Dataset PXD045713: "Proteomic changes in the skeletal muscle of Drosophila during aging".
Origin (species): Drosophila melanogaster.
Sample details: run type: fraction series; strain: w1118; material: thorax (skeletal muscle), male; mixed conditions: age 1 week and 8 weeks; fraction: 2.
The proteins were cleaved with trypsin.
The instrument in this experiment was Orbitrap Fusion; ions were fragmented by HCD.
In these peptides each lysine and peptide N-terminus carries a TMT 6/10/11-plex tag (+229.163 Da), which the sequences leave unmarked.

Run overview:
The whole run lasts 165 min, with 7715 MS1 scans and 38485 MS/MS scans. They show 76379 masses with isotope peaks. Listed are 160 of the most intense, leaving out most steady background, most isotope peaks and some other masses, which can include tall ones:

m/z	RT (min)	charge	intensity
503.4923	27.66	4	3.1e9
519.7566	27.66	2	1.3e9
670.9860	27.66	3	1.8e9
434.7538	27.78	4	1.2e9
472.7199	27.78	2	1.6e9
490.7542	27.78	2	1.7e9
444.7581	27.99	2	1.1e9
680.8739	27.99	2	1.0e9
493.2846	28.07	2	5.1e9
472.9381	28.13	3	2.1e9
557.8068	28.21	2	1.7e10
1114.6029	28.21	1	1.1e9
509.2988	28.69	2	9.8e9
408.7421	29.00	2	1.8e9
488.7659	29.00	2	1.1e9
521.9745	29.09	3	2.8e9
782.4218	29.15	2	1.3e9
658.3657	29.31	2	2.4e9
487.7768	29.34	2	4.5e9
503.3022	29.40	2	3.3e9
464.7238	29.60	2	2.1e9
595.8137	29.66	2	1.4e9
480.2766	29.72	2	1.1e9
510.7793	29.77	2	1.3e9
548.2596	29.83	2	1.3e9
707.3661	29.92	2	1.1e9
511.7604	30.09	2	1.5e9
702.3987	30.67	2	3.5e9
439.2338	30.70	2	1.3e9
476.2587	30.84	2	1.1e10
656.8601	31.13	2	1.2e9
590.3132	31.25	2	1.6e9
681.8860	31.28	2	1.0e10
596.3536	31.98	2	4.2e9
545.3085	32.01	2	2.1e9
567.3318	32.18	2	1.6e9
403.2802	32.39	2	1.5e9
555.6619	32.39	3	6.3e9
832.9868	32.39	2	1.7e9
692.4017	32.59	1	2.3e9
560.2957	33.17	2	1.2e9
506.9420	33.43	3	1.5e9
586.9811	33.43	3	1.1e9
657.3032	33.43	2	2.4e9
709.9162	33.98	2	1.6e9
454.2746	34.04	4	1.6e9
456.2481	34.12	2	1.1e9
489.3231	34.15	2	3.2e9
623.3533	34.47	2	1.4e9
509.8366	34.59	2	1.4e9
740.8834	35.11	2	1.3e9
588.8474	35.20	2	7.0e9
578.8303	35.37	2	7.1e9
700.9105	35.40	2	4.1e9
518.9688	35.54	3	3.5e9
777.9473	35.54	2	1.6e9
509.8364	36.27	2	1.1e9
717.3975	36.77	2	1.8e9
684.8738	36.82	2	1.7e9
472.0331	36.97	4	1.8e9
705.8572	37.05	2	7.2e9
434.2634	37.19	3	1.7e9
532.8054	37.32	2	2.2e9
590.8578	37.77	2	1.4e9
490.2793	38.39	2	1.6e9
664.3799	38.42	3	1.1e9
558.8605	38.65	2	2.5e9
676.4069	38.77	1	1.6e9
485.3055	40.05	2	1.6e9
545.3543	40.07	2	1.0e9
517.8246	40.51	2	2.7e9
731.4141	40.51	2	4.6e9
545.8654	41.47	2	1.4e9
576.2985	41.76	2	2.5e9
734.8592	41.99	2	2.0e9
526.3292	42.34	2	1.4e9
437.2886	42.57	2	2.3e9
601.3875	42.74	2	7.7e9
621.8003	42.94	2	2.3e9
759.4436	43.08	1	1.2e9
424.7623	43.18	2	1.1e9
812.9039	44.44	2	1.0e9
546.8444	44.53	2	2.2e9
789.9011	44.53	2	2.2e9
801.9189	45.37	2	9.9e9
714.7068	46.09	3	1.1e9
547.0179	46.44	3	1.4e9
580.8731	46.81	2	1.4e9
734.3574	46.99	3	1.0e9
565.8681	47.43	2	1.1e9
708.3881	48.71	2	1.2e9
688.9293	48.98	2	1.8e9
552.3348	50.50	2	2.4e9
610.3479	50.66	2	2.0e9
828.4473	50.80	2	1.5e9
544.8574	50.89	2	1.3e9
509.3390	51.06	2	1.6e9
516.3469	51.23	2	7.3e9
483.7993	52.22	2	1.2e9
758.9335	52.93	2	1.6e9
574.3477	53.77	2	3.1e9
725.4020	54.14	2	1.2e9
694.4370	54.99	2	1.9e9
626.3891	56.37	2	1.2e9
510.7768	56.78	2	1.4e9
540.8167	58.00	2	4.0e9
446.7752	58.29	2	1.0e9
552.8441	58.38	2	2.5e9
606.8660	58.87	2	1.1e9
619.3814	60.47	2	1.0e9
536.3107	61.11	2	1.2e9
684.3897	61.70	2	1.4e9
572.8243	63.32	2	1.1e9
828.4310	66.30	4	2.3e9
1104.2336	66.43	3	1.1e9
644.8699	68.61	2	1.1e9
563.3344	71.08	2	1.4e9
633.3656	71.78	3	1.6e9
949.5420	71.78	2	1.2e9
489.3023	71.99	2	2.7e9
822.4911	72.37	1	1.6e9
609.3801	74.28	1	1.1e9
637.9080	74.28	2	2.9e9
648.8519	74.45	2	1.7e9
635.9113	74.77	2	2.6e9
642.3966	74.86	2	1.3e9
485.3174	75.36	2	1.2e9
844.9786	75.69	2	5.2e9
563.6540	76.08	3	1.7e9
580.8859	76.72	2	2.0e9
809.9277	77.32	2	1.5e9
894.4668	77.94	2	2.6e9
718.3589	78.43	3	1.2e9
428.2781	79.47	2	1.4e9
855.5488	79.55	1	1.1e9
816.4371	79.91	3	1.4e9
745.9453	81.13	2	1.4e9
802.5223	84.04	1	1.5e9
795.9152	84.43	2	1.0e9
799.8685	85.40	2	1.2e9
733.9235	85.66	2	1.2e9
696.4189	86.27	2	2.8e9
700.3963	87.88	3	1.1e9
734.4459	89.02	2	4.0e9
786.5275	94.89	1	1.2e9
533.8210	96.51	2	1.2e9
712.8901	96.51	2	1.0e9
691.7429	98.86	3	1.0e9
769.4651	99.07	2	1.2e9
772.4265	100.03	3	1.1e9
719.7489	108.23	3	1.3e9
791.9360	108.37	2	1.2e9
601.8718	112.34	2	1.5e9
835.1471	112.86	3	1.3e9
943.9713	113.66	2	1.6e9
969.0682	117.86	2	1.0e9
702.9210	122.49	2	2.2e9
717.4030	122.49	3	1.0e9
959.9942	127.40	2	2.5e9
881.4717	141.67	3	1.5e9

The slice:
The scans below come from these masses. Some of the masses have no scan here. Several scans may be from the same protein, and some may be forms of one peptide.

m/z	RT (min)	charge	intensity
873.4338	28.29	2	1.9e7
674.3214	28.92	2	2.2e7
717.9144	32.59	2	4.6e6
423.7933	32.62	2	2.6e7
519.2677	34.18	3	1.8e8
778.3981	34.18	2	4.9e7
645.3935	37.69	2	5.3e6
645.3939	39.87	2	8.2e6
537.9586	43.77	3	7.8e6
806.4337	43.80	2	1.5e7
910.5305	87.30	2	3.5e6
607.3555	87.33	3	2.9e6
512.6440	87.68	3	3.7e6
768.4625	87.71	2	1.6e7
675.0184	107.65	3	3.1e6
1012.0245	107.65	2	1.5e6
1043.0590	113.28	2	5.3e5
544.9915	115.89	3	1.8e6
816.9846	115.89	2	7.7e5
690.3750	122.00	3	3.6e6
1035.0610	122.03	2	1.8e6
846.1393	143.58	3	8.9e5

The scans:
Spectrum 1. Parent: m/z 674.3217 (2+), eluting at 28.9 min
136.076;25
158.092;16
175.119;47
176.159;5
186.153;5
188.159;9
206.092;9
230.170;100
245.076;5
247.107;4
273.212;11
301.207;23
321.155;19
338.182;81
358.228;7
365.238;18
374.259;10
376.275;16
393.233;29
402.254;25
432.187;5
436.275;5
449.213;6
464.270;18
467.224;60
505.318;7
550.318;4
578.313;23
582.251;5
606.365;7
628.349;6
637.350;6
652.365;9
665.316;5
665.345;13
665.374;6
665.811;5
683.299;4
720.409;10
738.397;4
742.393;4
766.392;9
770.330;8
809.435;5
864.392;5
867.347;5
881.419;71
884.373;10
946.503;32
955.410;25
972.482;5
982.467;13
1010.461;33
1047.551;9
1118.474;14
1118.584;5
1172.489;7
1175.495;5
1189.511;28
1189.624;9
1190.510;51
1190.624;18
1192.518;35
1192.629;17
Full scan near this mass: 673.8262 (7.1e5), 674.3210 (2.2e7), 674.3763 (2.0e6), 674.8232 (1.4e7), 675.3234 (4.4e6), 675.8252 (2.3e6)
Interpreted peaks:
- y1, 175.12
- y2, 338.18
- y3, 467.22
- y4, 582.25
- y5, 683.30
- y6, 770.33
- y7, 884.37
- y8, 955.41
- b1, 393.23
- b2, 464.27
- b3, 578.31
- b4, 665.35
- b5, 766.39
- b6, 881.42
- b7, 1010.46
- y1-NH3, 158.09
- y2-NH3, 321.16
- y3-H2O, 449.21
- y7-NH3, 867.35
- b6-NH3, 864.39
- a1, 365.24
- a2, 436.28
- a3, 550.32
- a4, 637.35
- a5, 738.40
- a7, 982.47
- precursor-H2O(2+), 665.32
- precursor-NH3(2+), 665.81
- internal-DE, 245.08
- Y immonium, 136.08
- cleaved tag, 230.17
Candidate: YANSTDEYR [0.99]
Source protein: Nucleotide exchange factor Sil1 (Sil1, Q9VBV5)

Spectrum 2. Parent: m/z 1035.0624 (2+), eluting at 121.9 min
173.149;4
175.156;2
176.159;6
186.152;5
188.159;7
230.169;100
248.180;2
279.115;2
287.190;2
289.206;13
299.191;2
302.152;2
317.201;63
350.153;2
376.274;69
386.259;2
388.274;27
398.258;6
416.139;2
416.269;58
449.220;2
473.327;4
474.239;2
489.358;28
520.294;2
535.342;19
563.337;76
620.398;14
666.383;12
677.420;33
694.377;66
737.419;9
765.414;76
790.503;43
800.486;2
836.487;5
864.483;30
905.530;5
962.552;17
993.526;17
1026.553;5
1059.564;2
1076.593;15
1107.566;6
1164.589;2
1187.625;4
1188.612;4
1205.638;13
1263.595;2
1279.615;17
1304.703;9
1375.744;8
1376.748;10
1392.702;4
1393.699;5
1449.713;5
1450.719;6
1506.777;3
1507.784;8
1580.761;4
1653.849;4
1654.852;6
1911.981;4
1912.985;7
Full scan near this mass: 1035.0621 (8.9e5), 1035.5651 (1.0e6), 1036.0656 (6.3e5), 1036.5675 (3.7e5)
Interpreted peaks:
- y1, 376.27
- y2, 489.36
- y3, 620.40
- y4, 677.42
- y5, 790.50
- y6, 905.53
- y7, 962.55
- y8, 1076.59
- y9, 1205.64
- y10, 1304.70
- y11, 1375.74
- y12, 1506.78
- y13, 1653.85
- b1, 317.20
- b2, 416.27
- b3, 563.34
- b4, 694.38
- b5, 765.41
- b6, 864.48
- b7, 993.53
- b8, 1107.57
- b9, 1164.59
- b10, 1279.62
- b11, 1392.70
- b12, 1449.71
- b13, 1580.76
- y8-NH3, 1059.56
- y9-H2O, 1187.63
- y9-NH3, 1188.61
- b2-H2O, 398.26
- a1, 289.21
- a2, 388.27
- a3, 535.34
- a4, 666.38
- a5, 737.42
- a6, 836.49
- precursor-NH3(2+), 1026.55
- internal-FM, 279.12
- internal-MAV, 302.15
- internal-FMA, 350.15
- internal-ENGD, 416.14
- internal-VFMA, 449.22
- cleaved tag, 230.17
- y11 13C, 1376.75
- b11 13C, 1393.70
- b12 13C, 1450.72
- y13 13C, 1654.85
Candidate: SVFMAVENGDLGMLK [0.99]
Source protein: Uncharacterized protein, isoform C (CG11625, A0A0B4KGY8)

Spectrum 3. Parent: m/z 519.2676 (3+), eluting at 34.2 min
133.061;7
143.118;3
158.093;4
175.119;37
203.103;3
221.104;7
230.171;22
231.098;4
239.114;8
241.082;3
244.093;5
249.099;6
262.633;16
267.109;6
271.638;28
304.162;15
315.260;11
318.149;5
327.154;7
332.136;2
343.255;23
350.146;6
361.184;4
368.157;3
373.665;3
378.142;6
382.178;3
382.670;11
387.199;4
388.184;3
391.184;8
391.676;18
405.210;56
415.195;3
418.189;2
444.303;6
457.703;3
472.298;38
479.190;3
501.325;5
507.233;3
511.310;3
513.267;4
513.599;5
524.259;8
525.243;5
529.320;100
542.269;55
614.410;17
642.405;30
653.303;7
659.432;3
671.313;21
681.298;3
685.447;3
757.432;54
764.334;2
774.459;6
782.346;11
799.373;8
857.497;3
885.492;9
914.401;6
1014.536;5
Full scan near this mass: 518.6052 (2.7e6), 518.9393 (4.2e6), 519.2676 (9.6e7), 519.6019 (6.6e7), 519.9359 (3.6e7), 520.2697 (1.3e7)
Interpreted peaks:
- y1, 175.12
- y2, 304.16
- y3, 405.21
- y4, 542.27
- y4(2+), 271.64
- y5, 671.31
- y6, 799.37
- y7, 914.40
- y7(2+), 457.70
- b1, 343.26
- b2, 472.30
- b3, 529.32
- b4, 642.41
- b5, 757.43
- b6, 885.49
- b7, 1014.54
- y1-NH3, 158.09
- y3-H2O, 387.20
- y3-NH3, 388.18
- y4-H2O, 524.26
- y4-NH3, 525.24
- y4-H2O(2+), 262.63
- y5-H2O, 653.30
- y5-H2O(2+), 327.15
- y6-NH3, 782.35
- y6-H2O(2+), 391.18
- y6-NH3(2+), 391.68
- b3-H2O, 511.31
- a1, 315.26
- a2, 444.30
- a3, 501.33
- a4, 614.41
- a6, 857.50
- precursor-H2O(3+), 513.27
- precursor-NH3(3+), 513.60
- internal-TE-CO, 203.10
- internal-HT-H2O, 221.10
- internal-TE, 231.10
- internal-HT, 239.11
- internal-DQ, 244.09
- internal-EH-H2O, 249.10
- internal-EH, 267.11
- internal-EHT-H2O, 350.15
- internal-EHT, 368.16
- cleaved tag, 230.17
Candidate: LEGLDQEHTER [0.99]
Source protein: GH10454p (Dmel\CG10562, Q961Q8)

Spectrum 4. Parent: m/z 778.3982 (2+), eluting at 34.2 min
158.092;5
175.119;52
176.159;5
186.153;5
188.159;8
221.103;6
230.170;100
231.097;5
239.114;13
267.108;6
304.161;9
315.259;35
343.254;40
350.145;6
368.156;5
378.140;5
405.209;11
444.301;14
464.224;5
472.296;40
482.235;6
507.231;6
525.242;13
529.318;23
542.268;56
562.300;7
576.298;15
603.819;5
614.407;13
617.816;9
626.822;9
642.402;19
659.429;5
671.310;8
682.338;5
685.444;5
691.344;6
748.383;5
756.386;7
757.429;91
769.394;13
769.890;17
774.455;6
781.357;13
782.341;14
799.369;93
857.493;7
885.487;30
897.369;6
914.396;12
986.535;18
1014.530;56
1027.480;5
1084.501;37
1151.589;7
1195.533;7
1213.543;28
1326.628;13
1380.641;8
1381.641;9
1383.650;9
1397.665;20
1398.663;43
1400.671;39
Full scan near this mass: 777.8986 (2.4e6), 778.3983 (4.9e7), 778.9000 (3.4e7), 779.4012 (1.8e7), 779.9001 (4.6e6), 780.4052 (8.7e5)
The same neutral mass as scan 3, in a different charge state and at about the same time. Recurring here: that scan's b7, y1, y2, y3, y4, y5, y6 and y7.
Interpreted peaks:
- y1, 175.12
- y2, 304.16
- y3, 405.21
- y4, 542.27
- y5, 671.31
- y6, 799.37
- y7, 914.40
- y8, 1027.48
- y9, 1084.50
- y10, 1213.54
- b1, 343.25
- b2, 472.30
- b3, 529.32
- b4, 642.40
- b5, 757.43
- b6, 885.49
- b7, 1014.53
- b8, 1151.59
- b8(2+), 576.30
- b9(2+), 626.82
- b10(2+), 691.34
- y1-NH3, 158.09
- y4-NH3, 525.24
- y6-H2O, 781.36
- y6-NH3, 782.34
- y7-NH3, 897.37
- y10-H2O, 1195.53
- b9-H2O(2+), 617.82
- b10-H2O(2+), 682.34
- a1, 315.26
- a2, 444.30
- a4, 614.41
- a6, 857.49
- a7, 986.54
- precursor-H2O(2+), 769.39
- precursor-NH3(2+), 769.89
- internal-HT-H2O, 221.10
- internal-TE, 231.10
- internal-HT, 239.11
- internal-EH, 267.11
- internal-EHT-H2O, 350.15
- internal-EHT, 368.16
- cleaved tag, 230.17
Candidate: LEGLDQEHTER [0.99]
Source protein: GH10454p (Dmel\CG10562, Q961Q8)

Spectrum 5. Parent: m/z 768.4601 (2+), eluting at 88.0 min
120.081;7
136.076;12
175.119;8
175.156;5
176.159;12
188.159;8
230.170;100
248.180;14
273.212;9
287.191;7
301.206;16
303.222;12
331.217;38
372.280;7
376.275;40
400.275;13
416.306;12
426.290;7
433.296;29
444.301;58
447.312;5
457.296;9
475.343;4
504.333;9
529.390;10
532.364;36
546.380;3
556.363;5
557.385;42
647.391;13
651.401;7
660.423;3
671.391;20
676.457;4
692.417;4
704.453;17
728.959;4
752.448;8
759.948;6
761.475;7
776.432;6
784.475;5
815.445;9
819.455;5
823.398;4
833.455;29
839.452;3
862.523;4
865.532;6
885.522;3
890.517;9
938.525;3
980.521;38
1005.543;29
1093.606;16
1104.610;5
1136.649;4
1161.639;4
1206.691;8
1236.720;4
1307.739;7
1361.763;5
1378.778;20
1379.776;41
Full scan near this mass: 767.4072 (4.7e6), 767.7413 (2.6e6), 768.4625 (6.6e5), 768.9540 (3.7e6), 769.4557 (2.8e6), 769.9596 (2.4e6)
Interpreted peaks:
- y1, 376.28
- y2, 447.31
- y3, 504.33
- y4, 651.40
- y5, 752.45
- y6, 865.53
- y9, 1136.65
- b1, 301.21
- b2, 400.28
- b3, 457.30
- b4, 556.36
- b5, 671.39
- b6, 784.48
- b7, 885.52
- a1, 273.21
- a2, 372.28
- precursor-NH3(2+), 759.95
- F immonium, 120.08
- cleaved tag, 230.17
Candidate: AVGVDITFGAK [0.99]
Source protein: GH10454p (Dmel\CG10562, Q961Q8)

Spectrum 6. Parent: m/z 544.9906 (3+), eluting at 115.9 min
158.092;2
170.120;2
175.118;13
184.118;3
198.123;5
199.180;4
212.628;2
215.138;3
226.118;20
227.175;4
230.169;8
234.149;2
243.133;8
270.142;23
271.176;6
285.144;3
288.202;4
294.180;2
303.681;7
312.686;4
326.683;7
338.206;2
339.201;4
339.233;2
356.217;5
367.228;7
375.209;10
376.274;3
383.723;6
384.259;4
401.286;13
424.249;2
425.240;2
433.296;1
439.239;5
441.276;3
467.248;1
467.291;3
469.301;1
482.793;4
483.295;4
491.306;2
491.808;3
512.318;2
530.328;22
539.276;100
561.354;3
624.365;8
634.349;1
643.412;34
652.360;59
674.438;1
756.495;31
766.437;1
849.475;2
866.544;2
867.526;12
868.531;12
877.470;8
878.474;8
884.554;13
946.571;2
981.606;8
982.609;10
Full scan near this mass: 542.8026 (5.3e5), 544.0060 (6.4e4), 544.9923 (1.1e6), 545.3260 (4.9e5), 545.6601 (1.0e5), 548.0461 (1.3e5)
Interpreted peaks:
- y1, 175.12
- y2, 288.20
- y3, 401.29
- y4, 530.33
- y5, 643.41
- y6, 756.50
- y7, 884.55
- y8, 981.61
- y8(2+), 491.31
- b1, 367.23
- b1(2+), 184.12
- b2, 424.25
- b2(2+), 212.63
- b3, 539.28
- b3(2+), 270.14
- b4, 652.36
- b4(2+), 326.68
- b5(2+), 375.21
- b6, 877.47
- b6(2+), 439.24
- y1-NH3, 158.09
- y2-NH3, 271.18
- y3-NH3, 384.26
- y4-H2O, 512.32
- y7-H2O, 866.54
- y7-NH3, 867.53
- y8-NH3(2+), 482.79
- b4-H2O, 634.35
- a1, 339.23
- a4, 624.37
- a6, 849.48
- internal-PQ-CO, 198.12
- internal-LL-CO, 199.18
- internal-LE-CO, 215.14
- internal-PQ, 226.12
- internal-LL, 227.18
- internal-LE, 243.13
- internal-LLE-H2O, 338.21
- internal-LPQ, 339.20
- internal-LLE, 356.22
- internal-LLEL, 469.30
- cleaved tag, 230.17
- y8-NH3(2+) 13C, 483.30
- y7-NH3 13C, 868.53
- b6 13C, 878.47
- y8 13C, 982.61
Candidate: HGDLPQLLELLR [0.99]
Source protein: SD16537p (rictor, Q7YU91)

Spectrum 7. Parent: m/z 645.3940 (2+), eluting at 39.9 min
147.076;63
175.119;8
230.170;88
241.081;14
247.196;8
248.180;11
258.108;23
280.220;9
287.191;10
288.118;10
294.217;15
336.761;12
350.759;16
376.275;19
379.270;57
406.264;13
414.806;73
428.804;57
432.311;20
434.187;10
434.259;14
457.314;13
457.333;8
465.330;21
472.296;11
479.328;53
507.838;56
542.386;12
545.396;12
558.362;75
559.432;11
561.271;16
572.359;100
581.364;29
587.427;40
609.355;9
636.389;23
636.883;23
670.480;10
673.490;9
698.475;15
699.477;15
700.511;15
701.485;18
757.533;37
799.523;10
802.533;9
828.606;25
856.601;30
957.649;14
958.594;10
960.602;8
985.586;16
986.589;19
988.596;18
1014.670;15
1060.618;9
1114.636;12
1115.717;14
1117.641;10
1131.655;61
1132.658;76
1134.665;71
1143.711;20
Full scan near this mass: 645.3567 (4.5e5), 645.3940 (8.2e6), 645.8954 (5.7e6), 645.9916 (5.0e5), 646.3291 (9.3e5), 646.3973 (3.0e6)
Interpreted peaks:
- y1, 147.08
- y4, 434.19
- b1, 587.43
- b2, 700.51
- b3, 757.53
- b4, 856.60
- b4(2+), 428.80
- b5, 957.65
- b5(2+), 479.33
- b6, 1014.67
- b6(2+), 507.84
- b7, 1143.71
- b7(2+), 572.36
- y2-H2O, 258.11
- a1, 559.43
- a4, 828.61
- a7, 1115.72
- precursor-H2O(2+), 636.39
- precursor-NH3(2+), 636.88
- internal-TGE, 288.12
- cleaved tag, 230.17
Candidate: KLGVTGEQ [0.99]
Source protein: Phosphate carrier protein, mitochondrial (Mpcp1, Q7JUS9)

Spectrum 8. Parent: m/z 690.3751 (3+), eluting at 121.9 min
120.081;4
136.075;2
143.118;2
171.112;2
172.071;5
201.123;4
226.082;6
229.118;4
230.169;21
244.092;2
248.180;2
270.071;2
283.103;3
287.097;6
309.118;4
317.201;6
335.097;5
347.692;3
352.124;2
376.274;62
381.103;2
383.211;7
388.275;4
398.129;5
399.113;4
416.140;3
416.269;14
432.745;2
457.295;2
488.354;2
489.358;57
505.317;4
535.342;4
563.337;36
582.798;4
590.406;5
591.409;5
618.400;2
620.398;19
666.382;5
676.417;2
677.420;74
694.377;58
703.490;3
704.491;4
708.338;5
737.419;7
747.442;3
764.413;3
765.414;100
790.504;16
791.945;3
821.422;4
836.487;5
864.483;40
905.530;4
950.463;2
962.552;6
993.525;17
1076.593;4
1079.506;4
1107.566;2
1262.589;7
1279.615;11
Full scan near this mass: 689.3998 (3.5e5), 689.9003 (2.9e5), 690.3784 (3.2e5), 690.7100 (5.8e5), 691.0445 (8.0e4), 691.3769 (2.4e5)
The same neutral mass as scan 2, in a different charge state and at about the same time. Recurring here: that scan's y1, y2, y3, y4, y5, y6, y7 and y8.
Interpreted peaks:
- y1, 376.27
- y2, 489.36
- y3, 620.40
- y4, 677.42
- y5, 790.50
- y6, 905.53
- y7, 962.55
- y8, 1076.59
- b1, 317.20
- b2, 416.27
- b3, 563.34
- b4, 694.38
- b5, 765.41
- b6, 864.48
- b7, 993.53
- b8, 1107.57
- b10, 1279.62
- b10-NH3, 1262.59
- a2, 388.28
- a3, 535.34
- a4, 666.38
- a5, 737.42
- a6, 836.49
- internal-AV-CO, 143.12
- internal-AV, 171.11
- internal-NG, 172.07
- internal-VE-CO, 201.12
- internal-EN-H2O, 226.08
- internal-VE, 229.12
- internal-EN, 244.09
- internal-NGD, 287.10
- internal-ENGD, 416.14
- F immonium, 120.08
- cleaved tag, 230.17
Candidate: SVFMAVENGDLGMLK [0.99]
Source protein: Uncharacterized protein, isoform C (CG11625, A0A0B4KGY8)

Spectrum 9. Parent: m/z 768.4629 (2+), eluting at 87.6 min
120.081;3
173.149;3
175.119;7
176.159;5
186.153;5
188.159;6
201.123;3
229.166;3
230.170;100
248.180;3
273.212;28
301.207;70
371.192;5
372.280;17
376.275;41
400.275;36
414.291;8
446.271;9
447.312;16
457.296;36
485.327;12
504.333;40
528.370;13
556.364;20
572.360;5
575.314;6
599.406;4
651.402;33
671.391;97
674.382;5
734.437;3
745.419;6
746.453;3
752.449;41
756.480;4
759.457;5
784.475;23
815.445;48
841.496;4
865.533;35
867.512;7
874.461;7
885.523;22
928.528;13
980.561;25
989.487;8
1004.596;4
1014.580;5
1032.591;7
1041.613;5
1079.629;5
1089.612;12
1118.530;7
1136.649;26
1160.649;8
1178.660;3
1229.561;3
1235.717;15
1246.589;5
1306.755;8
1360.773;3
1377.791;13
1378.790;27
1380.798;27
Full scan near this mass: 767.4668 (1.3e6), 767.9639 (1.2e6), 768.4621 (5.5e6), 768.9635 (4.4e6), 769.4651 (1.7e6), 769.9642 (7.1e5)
Same precursor as scan 5 and at about the same time. Shared peaks include that scan's b7, y1, y2, y3, y4, y5, y6 and y9.
Interpreted peaks:
- y1, 376.28
- y2, 447.31
- y3, 504.33
- y4, 651.40
- y5, 752.45
- y6, 865.53
- y7, 980.56
- y8, 1079.63
- y9, 1136.65
- y10, 1235.72
- b1, 301.21
- b2, 400.28
- b3, 457.30
- b4, 556.36
- b5, 671.39
- b6, 784.48
- b7, 885.52
- b8, 1032.59
- b9, 1089.61
- b10, 1160.65
- y5-H2O, 734.44
- b7-H2O, 867.51
- b8-H2O, 1014.58
- a1, 273.21
- a2, 372.28
- a4, 528.37
- a6, 756.48
- a8, 1004.60
- precursor-H2O(2+), 759.46
- internal-VGVD, 371.19
- F immonium, 120.08
- cleaved tag, 230.17
Candidate: AVGVDITFGAK [0.99]
Source protein: GH10454p (Dmel\CG10562, Q961Q8)

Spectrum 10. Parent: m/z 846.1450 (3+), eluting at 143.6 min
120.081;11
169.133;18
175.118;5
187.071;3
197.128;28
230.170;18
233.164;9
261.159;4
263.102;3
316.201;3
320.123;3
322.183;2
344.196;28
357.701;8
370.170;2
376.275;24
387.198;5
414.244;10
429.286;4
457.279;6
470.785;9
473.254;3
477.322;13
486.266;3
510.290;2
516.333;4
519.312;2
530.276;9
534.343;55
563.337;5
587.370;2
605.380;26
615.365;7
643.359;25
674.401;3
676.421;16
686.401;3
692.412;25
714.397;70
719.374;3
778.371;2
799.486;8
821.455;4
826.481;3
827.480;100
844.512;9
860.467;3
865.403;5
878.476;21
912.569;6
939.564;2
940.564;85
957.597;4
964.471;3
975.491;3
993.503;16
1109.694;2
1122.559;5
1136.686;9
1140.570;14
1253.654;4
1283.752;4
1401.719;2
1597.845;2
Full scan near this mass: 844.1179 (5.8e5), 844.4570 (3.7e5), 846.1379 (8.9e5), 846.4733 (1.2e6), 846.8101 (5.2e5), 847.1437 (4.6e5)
Interpreted peaks:
- y1, 376.28
- y2, 477.32
- y3, 534.34
- y4, 605.38
- y5, 692.41
- y6, 821.46
- y7, 878.48
- y8, 993.50
- y9, 1140.57
- y10, 1253.65
- b2, 473.25
- b3, 530.28
- b4, 643.36
- b5, 714.40
- b6, 827.48
- b7, 940.56
- b9, 1136.69
- b10, 1283.75
- y3-H2O, 516.33
- y4-H2O, 587.37
- y5-H2O, 674.40
- y7-H2O, 860.47
- y8-H2O, 975.49
- y9-H2O, 1122.56
- a4, 615.37
- a5, 686.40
- a6, 799.49
- a7, 912.57
- internal-PV-CO, 169.13
- internal-GE, 187.07
- internal-PV, 197.13
- internal-FI-CO, 233.16
- internal-FI, 261.16
- internal-FD, 263.10
- internal-FDG, 320.12
- internal-PVF, 344.20
- internal-IPVF, 457.28
- internal-PVFIFD, 719.37
- F immonium, 120.08
- cleaved tag, 230.17
Candidate: DQGIALIPVFIFDGESAGTK [0.90]
Source protein: Cryptochrome-1 (cry, O77059)

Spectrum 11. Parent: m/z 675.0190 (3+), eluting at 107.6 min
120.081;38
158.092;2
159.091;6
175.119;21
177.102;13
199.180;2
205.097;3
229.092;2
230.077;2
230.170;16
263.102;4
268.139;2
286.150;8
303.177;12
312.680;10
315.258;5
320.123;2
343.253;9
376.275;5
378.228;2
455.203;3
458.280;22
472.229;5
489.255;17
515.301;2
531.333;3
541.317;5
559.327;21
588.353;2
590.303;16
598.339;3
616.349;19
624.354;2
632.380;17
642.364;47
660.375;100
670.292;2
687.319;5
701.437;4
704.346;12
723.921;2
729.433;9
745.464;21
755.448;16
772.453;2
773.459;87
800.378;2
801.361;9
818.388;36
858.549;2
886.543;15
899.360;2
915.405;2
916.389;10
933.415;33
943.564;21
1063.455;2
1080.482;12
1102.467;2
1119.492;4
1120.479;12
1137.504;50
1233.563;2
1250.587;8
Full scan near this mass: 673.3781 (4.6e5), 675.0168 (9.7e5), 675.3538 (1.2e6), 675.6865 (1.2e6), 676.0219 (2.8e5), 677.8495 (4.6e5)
Interpreted peaks:
- y1, 175.12
- y2, 303.18
- y3, 489.26
- y4, 590.30
- y5, 704.35
- y6, 818.39
- y7, 933.42
- y8, 1080.48
- y9, 1137.50
- y10, 1250.59
- b1, 343.25
- b2, 458.28
- b3, 559.33
- b4, 660.38
- b5, 773.46
- b6, 886.54
- b7, 943.56
- y1-NH3, 158.09
- y2-NH3, 286.15
- y3-NH3, 472.23
- y5-NH3, 687.32
- y6-H2O, 800.38
- y6-NH3, 801.36
- y7-H2O, 915.41
- y7-NH3, 916.39
- y8-NH3, 1063.46
- y9-H2O, 1119.49
- y9-NH3, 1120.48
- y10-NH3, 1233.56
- b3-H2O, 541.32
- b4-H2O, 642.36
- b5-H2O, 755.45
- a1, 315.26
- a3, 531.33
- a4, 632.38
- a5, 745.46
- a6, 858.55
- internal-GF-CO, 177.10
- internal-GF, 205.10
- internal-NN, 229.09
- internal-DN, 230.08
- internal-FD, 263.10
- internal-GFD, 320.12
- F immonium, 120.08
- W immonium, 159.09
- cleaved tag, 230.17
Candidate: IDTTLLGFDNNTWQR [0.99]
Source protein: LD31969p (anon-EST:fe1H12, Q7K4M9)

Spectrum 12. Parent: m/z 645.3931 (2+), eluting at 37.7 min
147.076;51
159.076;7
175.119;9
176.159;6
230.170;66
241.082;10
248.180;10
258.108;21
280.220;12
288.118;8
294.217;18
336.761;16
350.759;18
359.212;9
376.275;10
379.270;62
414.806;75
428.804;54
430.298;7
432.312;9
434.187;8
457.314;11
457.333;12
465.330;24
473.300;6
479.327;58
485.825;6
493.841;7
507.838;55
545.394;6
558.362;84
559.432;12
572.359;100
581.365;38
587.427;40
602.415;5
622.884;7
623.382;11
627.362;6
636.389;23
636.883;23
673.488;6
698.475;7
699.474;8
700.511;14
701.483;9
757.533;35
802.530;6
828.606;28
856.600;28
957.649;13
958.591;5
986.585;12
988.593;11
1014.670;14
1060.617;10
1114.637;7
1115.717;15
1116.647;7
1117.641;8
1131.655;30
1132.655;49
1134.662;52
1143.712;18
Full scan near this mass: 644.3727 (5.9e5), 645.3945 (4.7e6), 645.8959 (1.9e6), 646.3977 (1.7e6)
The same precursor as scan 7, but 2 min earlier. Recurring here: scan 7's b5, b5(2+), b6, b6(2+), b7, b7(2+), y1 and y4.
Interpreted peaks:
- y1, 147.08
- y4, 434.19
- b1, 587.43
- b2, 700.51
- b3, 757.53
- b4, 856.60
- b4(2+), 428.80
- b5, 957.65
- b5(2+), 479.33
- b6, 1014.67
- b6(2+), 507.84
- b7, 1143.71
- b7(2+), 572.36
- y2-H2O, 258.11
- a1, 559.43
- a4, 828.61
- a7, 1115.72
- precursor-H2O(2+), 636.39
- precursor-NH3(2+), 636.88
- internal-TG, 159.08
- internal-TGE, 288.12
- cleaved tag, 230.17
Candidate: KLGVTGEQ [0.99]
Source protein: Phosphate carrier protein, mitochondrial (Mpcp1, Q7JUS9)

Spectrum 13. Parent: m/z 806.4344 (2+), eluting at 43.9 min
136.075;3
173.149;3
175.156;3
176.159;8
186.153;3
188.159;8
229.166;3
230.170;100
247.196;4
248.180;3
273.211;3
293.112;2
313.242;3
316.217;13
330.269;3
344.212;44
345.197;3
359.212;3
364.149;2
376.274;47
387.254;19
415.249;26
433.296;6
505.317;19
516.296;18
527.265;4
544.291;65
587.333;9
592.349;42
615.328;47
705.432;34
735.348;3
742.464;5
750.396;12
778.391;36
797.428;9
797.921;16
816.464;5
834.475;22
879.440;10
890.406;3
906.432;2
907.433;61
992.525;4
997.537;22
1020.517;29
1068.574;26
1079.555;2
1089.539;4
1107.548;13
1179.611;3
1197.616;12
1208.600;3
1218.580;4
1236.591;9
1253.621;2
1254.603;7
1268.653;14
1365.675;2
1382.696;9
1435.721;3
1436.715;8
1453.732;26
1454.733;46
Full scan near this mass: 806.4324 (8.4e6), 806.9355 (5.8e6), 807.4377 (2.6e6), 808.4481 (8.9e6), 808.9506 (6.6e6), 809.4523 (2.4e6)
Interpreted peaks:
- y1, 376.27
- y2, 505.32
- y3, 592.35
- y4, 705.43
- y5, 834.48
- y6, 997.54
- y7, 1068.57
- y8, 1197.62
- y9, 1268.65
- b1, 344.21
- b2, 415.25
- b3, 544.29
- b4, 615.33
- b5, 778.39
- b6, 907.43
- b7, 1020.52
- b8, 1107.55
- b9, 1236.59
- y5-H2O, 816.46
- y8-H2O, 1179.61
- b3-NH3, 527.27
- b6-NH3, 890.41
- b8-H2O, 1089.54
- b9-H2O, 1218.58
- a1, 316.22
- a2, 387.25
- a3, 516.30
- a4, 587.33
- a5, 750.40
- a6, 879.44
- a7, 992.53
- a8, 1079.56
- a9, 1208.60
- precursor-H2O(2+), 797.43
- precursor-NH3(2+), 797.92
- internal-YE, 293.11
- internal-EAY, 364.15
- Y immonium, 136.08
- cleaved tag, 230.17
Candidate: NAEAYELSEK [0.99]
Source protein: RNA-directed DNA polymerase (polyprotein, Q24262)

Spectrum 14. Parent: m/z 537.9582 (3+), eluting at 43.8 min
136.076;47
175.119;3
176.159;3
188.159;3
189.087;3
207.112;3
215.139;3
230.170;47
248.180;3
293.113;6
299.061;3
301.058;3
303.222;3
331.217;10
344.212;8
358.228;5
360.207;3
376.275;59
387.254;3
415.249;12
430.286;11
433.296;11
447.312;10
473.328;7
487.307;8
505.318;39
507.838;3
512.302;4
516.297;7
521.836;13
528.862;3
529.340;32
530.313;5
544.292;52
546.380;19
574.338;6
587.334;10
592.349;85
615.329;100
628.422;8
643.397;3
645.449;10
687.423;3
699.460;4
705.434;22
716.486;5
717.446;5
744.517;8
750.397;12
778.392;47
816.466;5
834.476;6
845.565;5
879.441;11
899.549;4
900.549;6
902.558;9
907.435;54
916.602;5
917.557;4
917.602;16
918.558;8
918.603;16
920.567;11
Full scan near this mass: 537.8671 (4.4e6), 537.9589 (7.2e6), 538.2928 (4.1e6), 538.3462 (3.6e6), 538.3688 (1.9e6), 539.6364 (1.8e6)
Same neutral mass as scan 13, at another charge and at about the same time. The peaks in common include scan 13's b4, b5, b6, y1, y2, y3, y4 and y5.
Interpreted peaks:
- y1, 376.28
- y2, 505.32
- y3, 592.35
- y4, 705.43
- y5, 834.48
- b1, 344.21
- b2, 415.25
- b3, 544.29
- b4, 615.33
- b5, 778.39
- b6, 907.44
- y2-H2O, 487.31
- y3-H2O, 574.34
- y4-H2O, 687.42
- y5-H2O, 816.47
- a2, 387.25
- a3, 516.30
- a4, 587.33
- a5, 750.40
- a6, 879.44
- internal-YE, 293.11
- Y immonium, 136.08
- cleaved tag, 230.17
Candidate: NAEAYELSEK [0.99]
Source protein: RNA-directed DNA polymerase (polyprotein, Q24262)

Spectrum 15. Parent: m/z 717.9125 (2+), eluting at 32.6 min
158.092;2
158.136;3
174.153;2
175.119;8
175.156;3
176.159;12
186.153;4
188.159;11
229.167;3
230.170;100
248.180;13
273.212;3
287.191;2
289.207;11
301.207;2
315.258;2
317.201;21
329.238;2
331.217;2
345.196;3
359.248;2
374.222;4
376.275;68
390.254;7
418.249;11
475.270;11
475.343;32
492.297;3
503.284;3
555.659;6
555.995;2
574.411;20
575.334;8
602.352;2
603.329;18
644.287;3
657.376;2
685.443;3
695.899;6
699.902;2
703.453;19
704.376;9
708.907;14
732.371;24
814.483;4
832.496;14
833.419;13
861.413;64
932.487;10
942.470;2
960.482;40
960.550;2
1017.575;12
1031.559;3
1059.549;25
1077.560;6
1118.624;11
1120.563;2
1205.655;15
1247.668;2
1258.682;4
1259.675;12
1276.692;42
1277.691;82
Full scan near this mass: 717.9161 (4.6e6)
Interpreted peaks:
- y1, 376.28
- y2, 475.34
- y3, 574.41
- y4, 703.45
- y5, 832.50
- y6, 960.55
- y7, 1017.58
- y8, 1118.62
- b1, 317.20
- b2, 418.25
- b3, 475.27
- b4, 603.33
- b5, 732.37
- b6, 861.41
- b7, 960.48
- b8, 1059.55
- y1-NH3, 359.25
- y4-H2O, 685.44
- y5-H2O, 814.48
- b7-H2O, 942.47
- a1, 289.21
- a2, 390.25
- a4, 575.33
- a5, 704.38
- a6, 833.42
- a7, 932.49
- a8, 1031.56
- precursor-H2O(2+), 708.91
- cleaved tag, 230.17
Candidate: STGQEEVVK [0.99]
Source protein: RNA-directed DNA polymerase (polyprotein, Q24262)

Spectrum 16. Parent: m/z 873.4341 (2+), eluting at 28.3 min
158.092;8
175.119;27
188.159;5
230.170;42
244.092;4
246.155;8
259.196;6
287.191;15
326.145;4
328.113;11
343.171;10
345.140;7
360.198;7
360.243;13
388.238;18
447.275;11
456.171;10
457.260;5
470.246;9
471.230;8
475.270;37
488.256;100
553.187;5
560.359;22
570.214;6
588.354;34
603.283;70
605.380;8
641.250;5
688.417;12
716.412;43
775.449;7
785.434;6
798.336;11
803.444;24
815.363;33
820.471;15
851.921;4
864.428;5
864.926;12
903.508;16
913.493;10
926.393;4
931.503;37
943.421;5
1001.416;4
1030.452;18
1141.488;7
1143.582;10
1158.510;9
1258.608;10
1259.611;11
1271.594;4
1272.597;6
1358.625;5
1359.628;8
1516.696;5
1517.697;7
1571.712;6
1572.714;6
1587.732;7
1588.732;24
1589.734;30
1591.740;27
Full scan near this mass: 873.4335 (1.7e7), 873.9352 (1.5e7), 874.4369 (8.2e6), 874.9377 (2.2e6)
Interpreted peaks:
- y1, 175.12
- y2, 246.16
- y3, 360.20
- y4, 488.26
- y5, 603.28
- y7, 815.36
- y8, 943.42
- y9, 1030.45
- y10, 1158.51
- y11, 1271.59
- y12, 1358.63
- b1, 287.19
- b2, 388.24
- b3, 475.27
- b4, 588.35
- b5, 716.41
- b6, 803.44
- b7, 931.50
- b9, 1143.58
- b10, 1258.61
- y1-NH3, 158.09
- y3-NH3, 343.17
- y4-H2O, 470.25
- y4-NH3, 471.23
- y7-NH3, 798.34
- y8-NH3, 926.39
- y10-NH3, 1141.49
- b3-H2O, 457.26
- b6-H2O, 785.43
- b7-H2O, 913.49
- a1, 259.20
- a2, 360.24
- a3, 447.28
- a4, 560.36
- a5, 688.42
- a6, 775.45
- a7, 903.51
- precursor-H2O(2+), 864.43
- precursor-NH3(2+), 864.93
- internal-DQ, 244.09
- internal-PDD, 328.11
- internal-QPDD, 456.17
- internal-PDDQN, 570.21
- internal-PDDQNA, 641.25
- cleaved tag, 230.17
- b10 13C, 1259.61
- y11 13C, 1272.60
- y12 13C, 1359.63
Candidate: GTSLQSQPDDQNAR [0.99]
Source protein: Nucleotide exchange factor Sil1 (Sil1, Q9VBV5)

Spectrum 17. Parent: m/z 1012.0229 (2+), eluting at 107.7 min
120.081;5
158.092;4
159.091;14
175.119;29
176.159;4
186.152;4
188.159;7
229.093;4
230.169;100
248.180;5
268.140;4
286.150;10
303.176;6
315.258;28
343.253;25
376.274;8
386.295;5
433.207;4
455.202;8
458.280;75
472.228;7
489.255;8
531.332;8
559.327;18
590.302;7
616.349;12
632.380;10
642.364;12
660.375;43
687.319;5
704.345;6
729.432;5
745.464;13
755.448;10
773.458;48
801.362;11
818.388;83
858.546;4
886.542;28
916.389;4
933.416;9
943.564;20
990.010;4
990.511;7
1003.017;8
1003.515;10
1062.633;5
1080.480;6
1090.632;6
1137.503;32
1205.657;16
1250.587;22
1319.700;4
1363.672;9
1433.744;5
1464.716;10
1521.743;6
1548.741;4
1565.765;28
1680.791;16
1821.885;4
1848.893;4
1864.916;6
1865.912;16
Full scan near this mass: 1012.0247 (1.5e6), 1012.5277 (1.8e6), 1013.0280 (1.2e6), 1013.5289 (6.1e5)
The same neutral mass as scan 11, in a different charge state and at about the same time. The peaks in common include scan 11's y3, y4, y5, y6, y7, y8, y9 and y10.
Interpreted peaks:
- y1, 175.12
- y2, 303.18
- y3, 489.26
- y4, 590.30
- y5, 704.35
- y6, 818.39
- y7, 933.42
- y8, 1080.48
- y9, 1137.50
- y10, 1250.59
- y11, 1363.67
- y12, 1464.72
- y13, 1565.77
- y14, 1680.79
- b1, 343.25
- b2, 458.28
- b3, 559.33
- b4, 660.38
- b5, 773.46
- b6, 886.54
- b7, 943.56
- b8, 1090.63
- b9, 1205.66
- b10, 1319.70
- b11, 1433.74
- y1-NH3, 158.09
- y2-NH3, 286.15
- y3-NH3, 472.23
- y5-NH3, 687.32
- y6-NH3, 801.36
- y7-NH3, 916.39
- y13-NH3, 1548.74
- b4-H2O, 642.36
- b5-H2O, 755.45
- a1, 315.26
- a3, 531.33
- a4, 632.38
- a5, 745.46
- a6, 858.55
- a8, 1062.63
- precursor-H2O(2+), 1003.02
- precursor-NH3(2+), 1003.52
- internal-NN, 229.09
- internal-LGFD, 433.21
- F immonium, 120.08
- W immonium, 159.09
- cleaved tag, 230.17
Candidate: IDTTLLGFDNNTWQR [0.99]
Source protein: LD31969p (anon-EST:fe1H12, Q7K4M9)

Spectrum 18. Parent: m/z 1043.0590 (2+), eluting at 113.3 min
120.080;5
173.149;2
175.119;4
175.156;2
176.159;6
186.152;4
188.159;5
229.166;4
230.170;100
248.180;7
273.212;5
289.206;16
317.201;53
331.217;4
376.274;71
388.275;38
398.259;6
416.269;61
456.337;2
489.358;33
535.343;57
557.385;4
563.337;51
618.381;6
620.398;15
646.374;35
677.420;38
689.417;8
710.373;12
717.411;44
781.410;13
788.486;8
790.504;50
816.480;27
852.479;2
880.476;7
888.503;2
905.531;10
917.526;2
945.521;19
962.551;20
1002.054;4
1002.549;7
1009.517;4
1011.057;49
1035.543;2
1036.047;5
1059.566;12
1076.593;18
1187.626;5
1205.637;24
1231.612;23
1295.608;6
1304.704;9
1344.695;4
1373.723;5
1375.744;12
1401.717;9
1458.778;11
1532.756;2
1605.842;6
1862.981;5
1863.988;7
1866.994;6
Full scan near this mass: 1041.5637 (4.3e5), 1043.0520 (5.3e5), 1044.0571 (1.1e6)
Against scan 2, this peptide measures about 15.99 Da heavier. Shared peaks include that scan's y4, y5, y6, y7, y8, y9, y10 and y11. Moved by the same mass: that scan's b4 to 710.37, b5 to 781.41, b6 to 880.48, b7 to 1009.52, b10 to 1295.61.
Interpreted peaks:
- y1, 376.27
- y2, 489.36
- y3, 620.40
- y4, 677.42
- y5, 790.50
- y6, 905.53
- y7, 962.55
- y8, 1076.59
- y9, 1205.64
- y10, 1304.70
- y11, 1375.74
- b1, 317.20
- b2, 416.27
- b3, 563.34
- b4, 710.37
- b5, 781.41
- b6, 880.48
- b7, 1009.52
- b10, 1295.61
- y6-NH3, 888.50
- y7-NH3, 945.52
- y8-NH3, 1059.57
- y9-H2O, 1187.63
- y12-CH4SO, 1458.78
- y13-CH4SO, 1605.84
- b2-H2O, 398.26
- b4-CH4SO, 646.37
- b5-CH4SO, 717.41
- b6-CH4SO, 816.48
- b10-CH4SO, 1231.61
- b11-CH4SO, 1344.70
- b12-CH4SO, 1401.72
- b13-CH4SO, 1532.76
- a1, 289.21
- a2, 388.28
- a3, 535.34
- a6, 852.48
- precursor-CH4SO(2+), 1011.06
- F immonium, 120.08
- cleaved tag, 230.17
Candidate: SVFM[+15.9949]AVENGDLGMLK [0.99]
Source protein: Uncharacterized protein, isoform C (CG11625, A0A0B4KGY8)

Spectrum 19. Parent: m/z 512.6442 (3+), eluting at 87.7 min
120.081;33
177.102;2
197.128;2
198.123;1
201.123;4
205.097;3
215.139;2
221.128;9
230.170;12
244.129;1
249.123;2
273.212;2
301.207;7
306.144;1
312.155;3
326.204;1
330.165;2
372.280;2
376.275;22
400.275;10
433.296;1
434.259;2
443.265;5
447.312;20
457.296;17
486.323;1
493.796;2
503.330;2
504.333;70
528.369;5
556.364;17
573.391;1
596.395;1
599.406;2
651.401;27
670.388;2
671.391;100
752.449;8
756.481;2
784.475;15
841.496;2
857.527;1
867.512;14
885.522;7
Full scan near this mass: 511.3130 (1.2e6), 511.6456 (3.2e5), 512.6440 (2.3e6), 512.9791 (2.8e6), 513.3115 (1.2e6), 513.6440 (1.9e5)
Same neutral mass as scan 9, in a different charge state and at about the same time. Shared peaks include that scan's b5, b6, b7, y1, y2, y3, y4 and y5.
Interpreted peaks:
- y1, 376.28
- y2, 447.31
- y3, 504.33
- y4, 651.40
- y4(2+), 326.20
- y5, 752.45
- b1, 301.21
- b2, 400.28
- b3, 457.30
- b4, 556.36
- b5, 671.39
- b6, 784.48
- b7, 885.52
- y3-H2O, 486.32
- b7-H2O, 867.51
- a1, 273.21
- a2, 372.28
- a4, 528.37
- a6, 756.48
- a7, 857.53
- internal-FG-CO, 177.10
- internal-IT-H2O, 197.13
- internal-FG, 205.10
- internal-IT, 215.14
- internal-TF-CO, 221.13
- internal-TF, 249.12
- internal-TFG, 306.14
- internal-DIT-H2O, 312.16
- internal-DIT, 330.17
- F immonium, 120.08
- cleaved tag, 230.17
Candidate: AVGVDITFGAK [0.99]
Source protein: GH10454p (Dmel\CG10562, Q961Q8)

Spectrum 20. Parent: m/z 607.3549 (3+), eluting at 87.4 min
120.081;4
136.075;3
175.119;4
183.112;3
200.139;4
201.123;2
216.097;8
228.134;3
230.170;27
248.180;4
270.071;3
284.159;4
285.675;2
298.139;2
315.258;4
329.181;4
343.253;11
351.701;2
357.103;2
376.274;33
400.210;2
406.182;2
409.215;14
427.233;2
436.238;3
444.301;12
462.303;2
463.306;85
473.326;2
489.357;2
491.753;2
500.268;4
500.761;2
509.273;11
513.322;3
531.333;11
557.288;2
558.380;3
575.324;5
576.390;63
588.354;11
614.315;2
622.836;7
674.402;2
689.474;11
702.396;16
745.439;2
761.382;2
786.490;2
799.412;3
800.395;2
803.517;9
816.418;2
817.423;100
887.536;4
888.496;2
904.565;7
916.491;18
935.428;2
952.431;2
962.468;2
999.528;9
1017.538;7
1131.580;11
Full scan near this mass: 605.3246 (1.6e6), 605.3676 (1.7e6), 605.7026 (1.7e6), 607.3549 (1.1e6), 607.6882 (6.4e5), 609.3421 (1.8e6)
Interpreted peaks:
- y1, 376.27
- y2, 463.31
- y3, 576.39
- y4, 689.47
- y5, 803.52
- y6, 904.57
- b1, 343.25
- b2, 444.30
- b3, 531.33
- b4, 588.35
- b5, 702.40
- b6, 817.42
- b7, 916.49
- b8, 1017.54
- b9, 1131.58
- y3-H2O, 558.38
- y5-NH3, 786.49
- y6-NH3, 887.54
- b3-H2O, 513.32
- b6-H2O, 799.41
- b6-NH3, 800.40
- b8-H2O, 999.53
- a1, 315.26
- a5, 674.40
- a7, 888.50
- internal-VT-H2O, 183.11
- internal-NL-CO, 200.14
- internal-VT, 201.12
- internal-TN, 216.10
- internal-NL, 228.13
- internal-TNL, 329.18
- cleaved tag, 230.17
Candidate: ITSGNDVTNLLSK [0.99]
Source protein: Uncharacterized protein, isoform C (CG7701, A8DY97)

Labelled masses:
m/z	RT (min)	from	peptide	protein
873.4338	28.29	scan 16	GTSLQSQPDDQNAR	Sil1
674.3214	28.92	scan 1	YANSTDEYR	Sil1
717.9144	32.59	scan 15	STGQEEVVK	polyprotein
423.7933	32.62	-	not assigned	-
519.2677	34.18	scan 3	LEGLDQEHTER	GH10454p (Q961Q8)
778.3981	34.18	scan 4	LEGLDQEHTER	GH10454p (Q961Q8)
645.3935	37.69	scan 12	KLGVTGEQ	Mpcp1
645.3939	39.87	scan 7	KLGVTGEQ	Mpcp1
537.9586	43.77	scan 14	NAEAYELSEK	polyprotein
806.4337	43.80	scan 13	NAEAYELSEK	polyprotein
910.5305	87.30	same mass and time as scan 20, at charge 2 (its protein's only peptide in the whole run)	ITSGNDVTNLLSK	Uncharacterized protein, isoform C (A8DY97) (rests on one peptide)
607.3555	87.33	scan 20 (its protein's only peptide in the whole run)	ITSGNDVTNLLSK	Uncharacterized protein, isoform C (A8DY97) (rests on one peptide)
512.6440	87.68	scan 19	AVGVDITFGAK	GH10454p (Q961Q8)
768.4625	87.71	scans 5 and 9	AVGVDITFGAK	GH10454p (Q961Q8)
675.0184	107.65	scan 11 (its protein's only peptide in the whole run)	IDTTLLGFDNNTWQR	anon-EST:fe1H12 (rests on one peptide)
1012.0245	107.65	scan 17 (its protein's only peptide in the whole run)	IDTTLLGFDNNTWQR	anon-EST:fe1H12 (rests on one peptide)
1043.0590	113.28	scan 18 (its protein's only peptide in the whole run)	SVFM[+15.9949]AVENGDLGMLK	Uncharacterized protein, isoform C (A0A0B4KGY8) (rests on one peptide)
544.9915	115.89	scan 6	HGDLPQLLELLR	rictor
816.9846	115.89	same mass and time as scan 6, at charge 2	HGDLPQLLELLR	rictor
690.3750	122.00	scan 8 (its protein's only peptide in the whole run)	SVFMAVENGDLGMLK	Uncharacterized protein, isoform C (A0A0B4KGY8) (rests on one peptide)
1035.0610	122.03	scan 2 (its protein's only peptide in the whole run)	SVFMAVENGDLGMLK	Uncharacterized protein, isoform C (A0A0B4KGY8) (rests on one peptide)
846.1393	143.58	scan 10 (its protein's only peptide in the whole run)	DQGIALIPVFIFDGESAGTK	cry (rests on one peptide)

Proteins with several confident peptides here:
- Scans 1 and 16: 2 peptides of Nucleotide exchange factor Sil1 (Sil1, Q9VBV5). These scans cover residues 75-88 and 398-406 of its 429 residues.
- Scans 3, 4, 5, 9 and 19: 2 peptides of GH10454p (Dmel\CG10562, Q961Q8). These scans cover residues 108-118 and 146-156 of its 405 residues.
- Scans 13, 14 and 15: 2 peptides of RNA-directed DNA polymerase (polyprotein, Q24262). These scans cover residues 116-125 and 1077-1085 of its 1333 residues.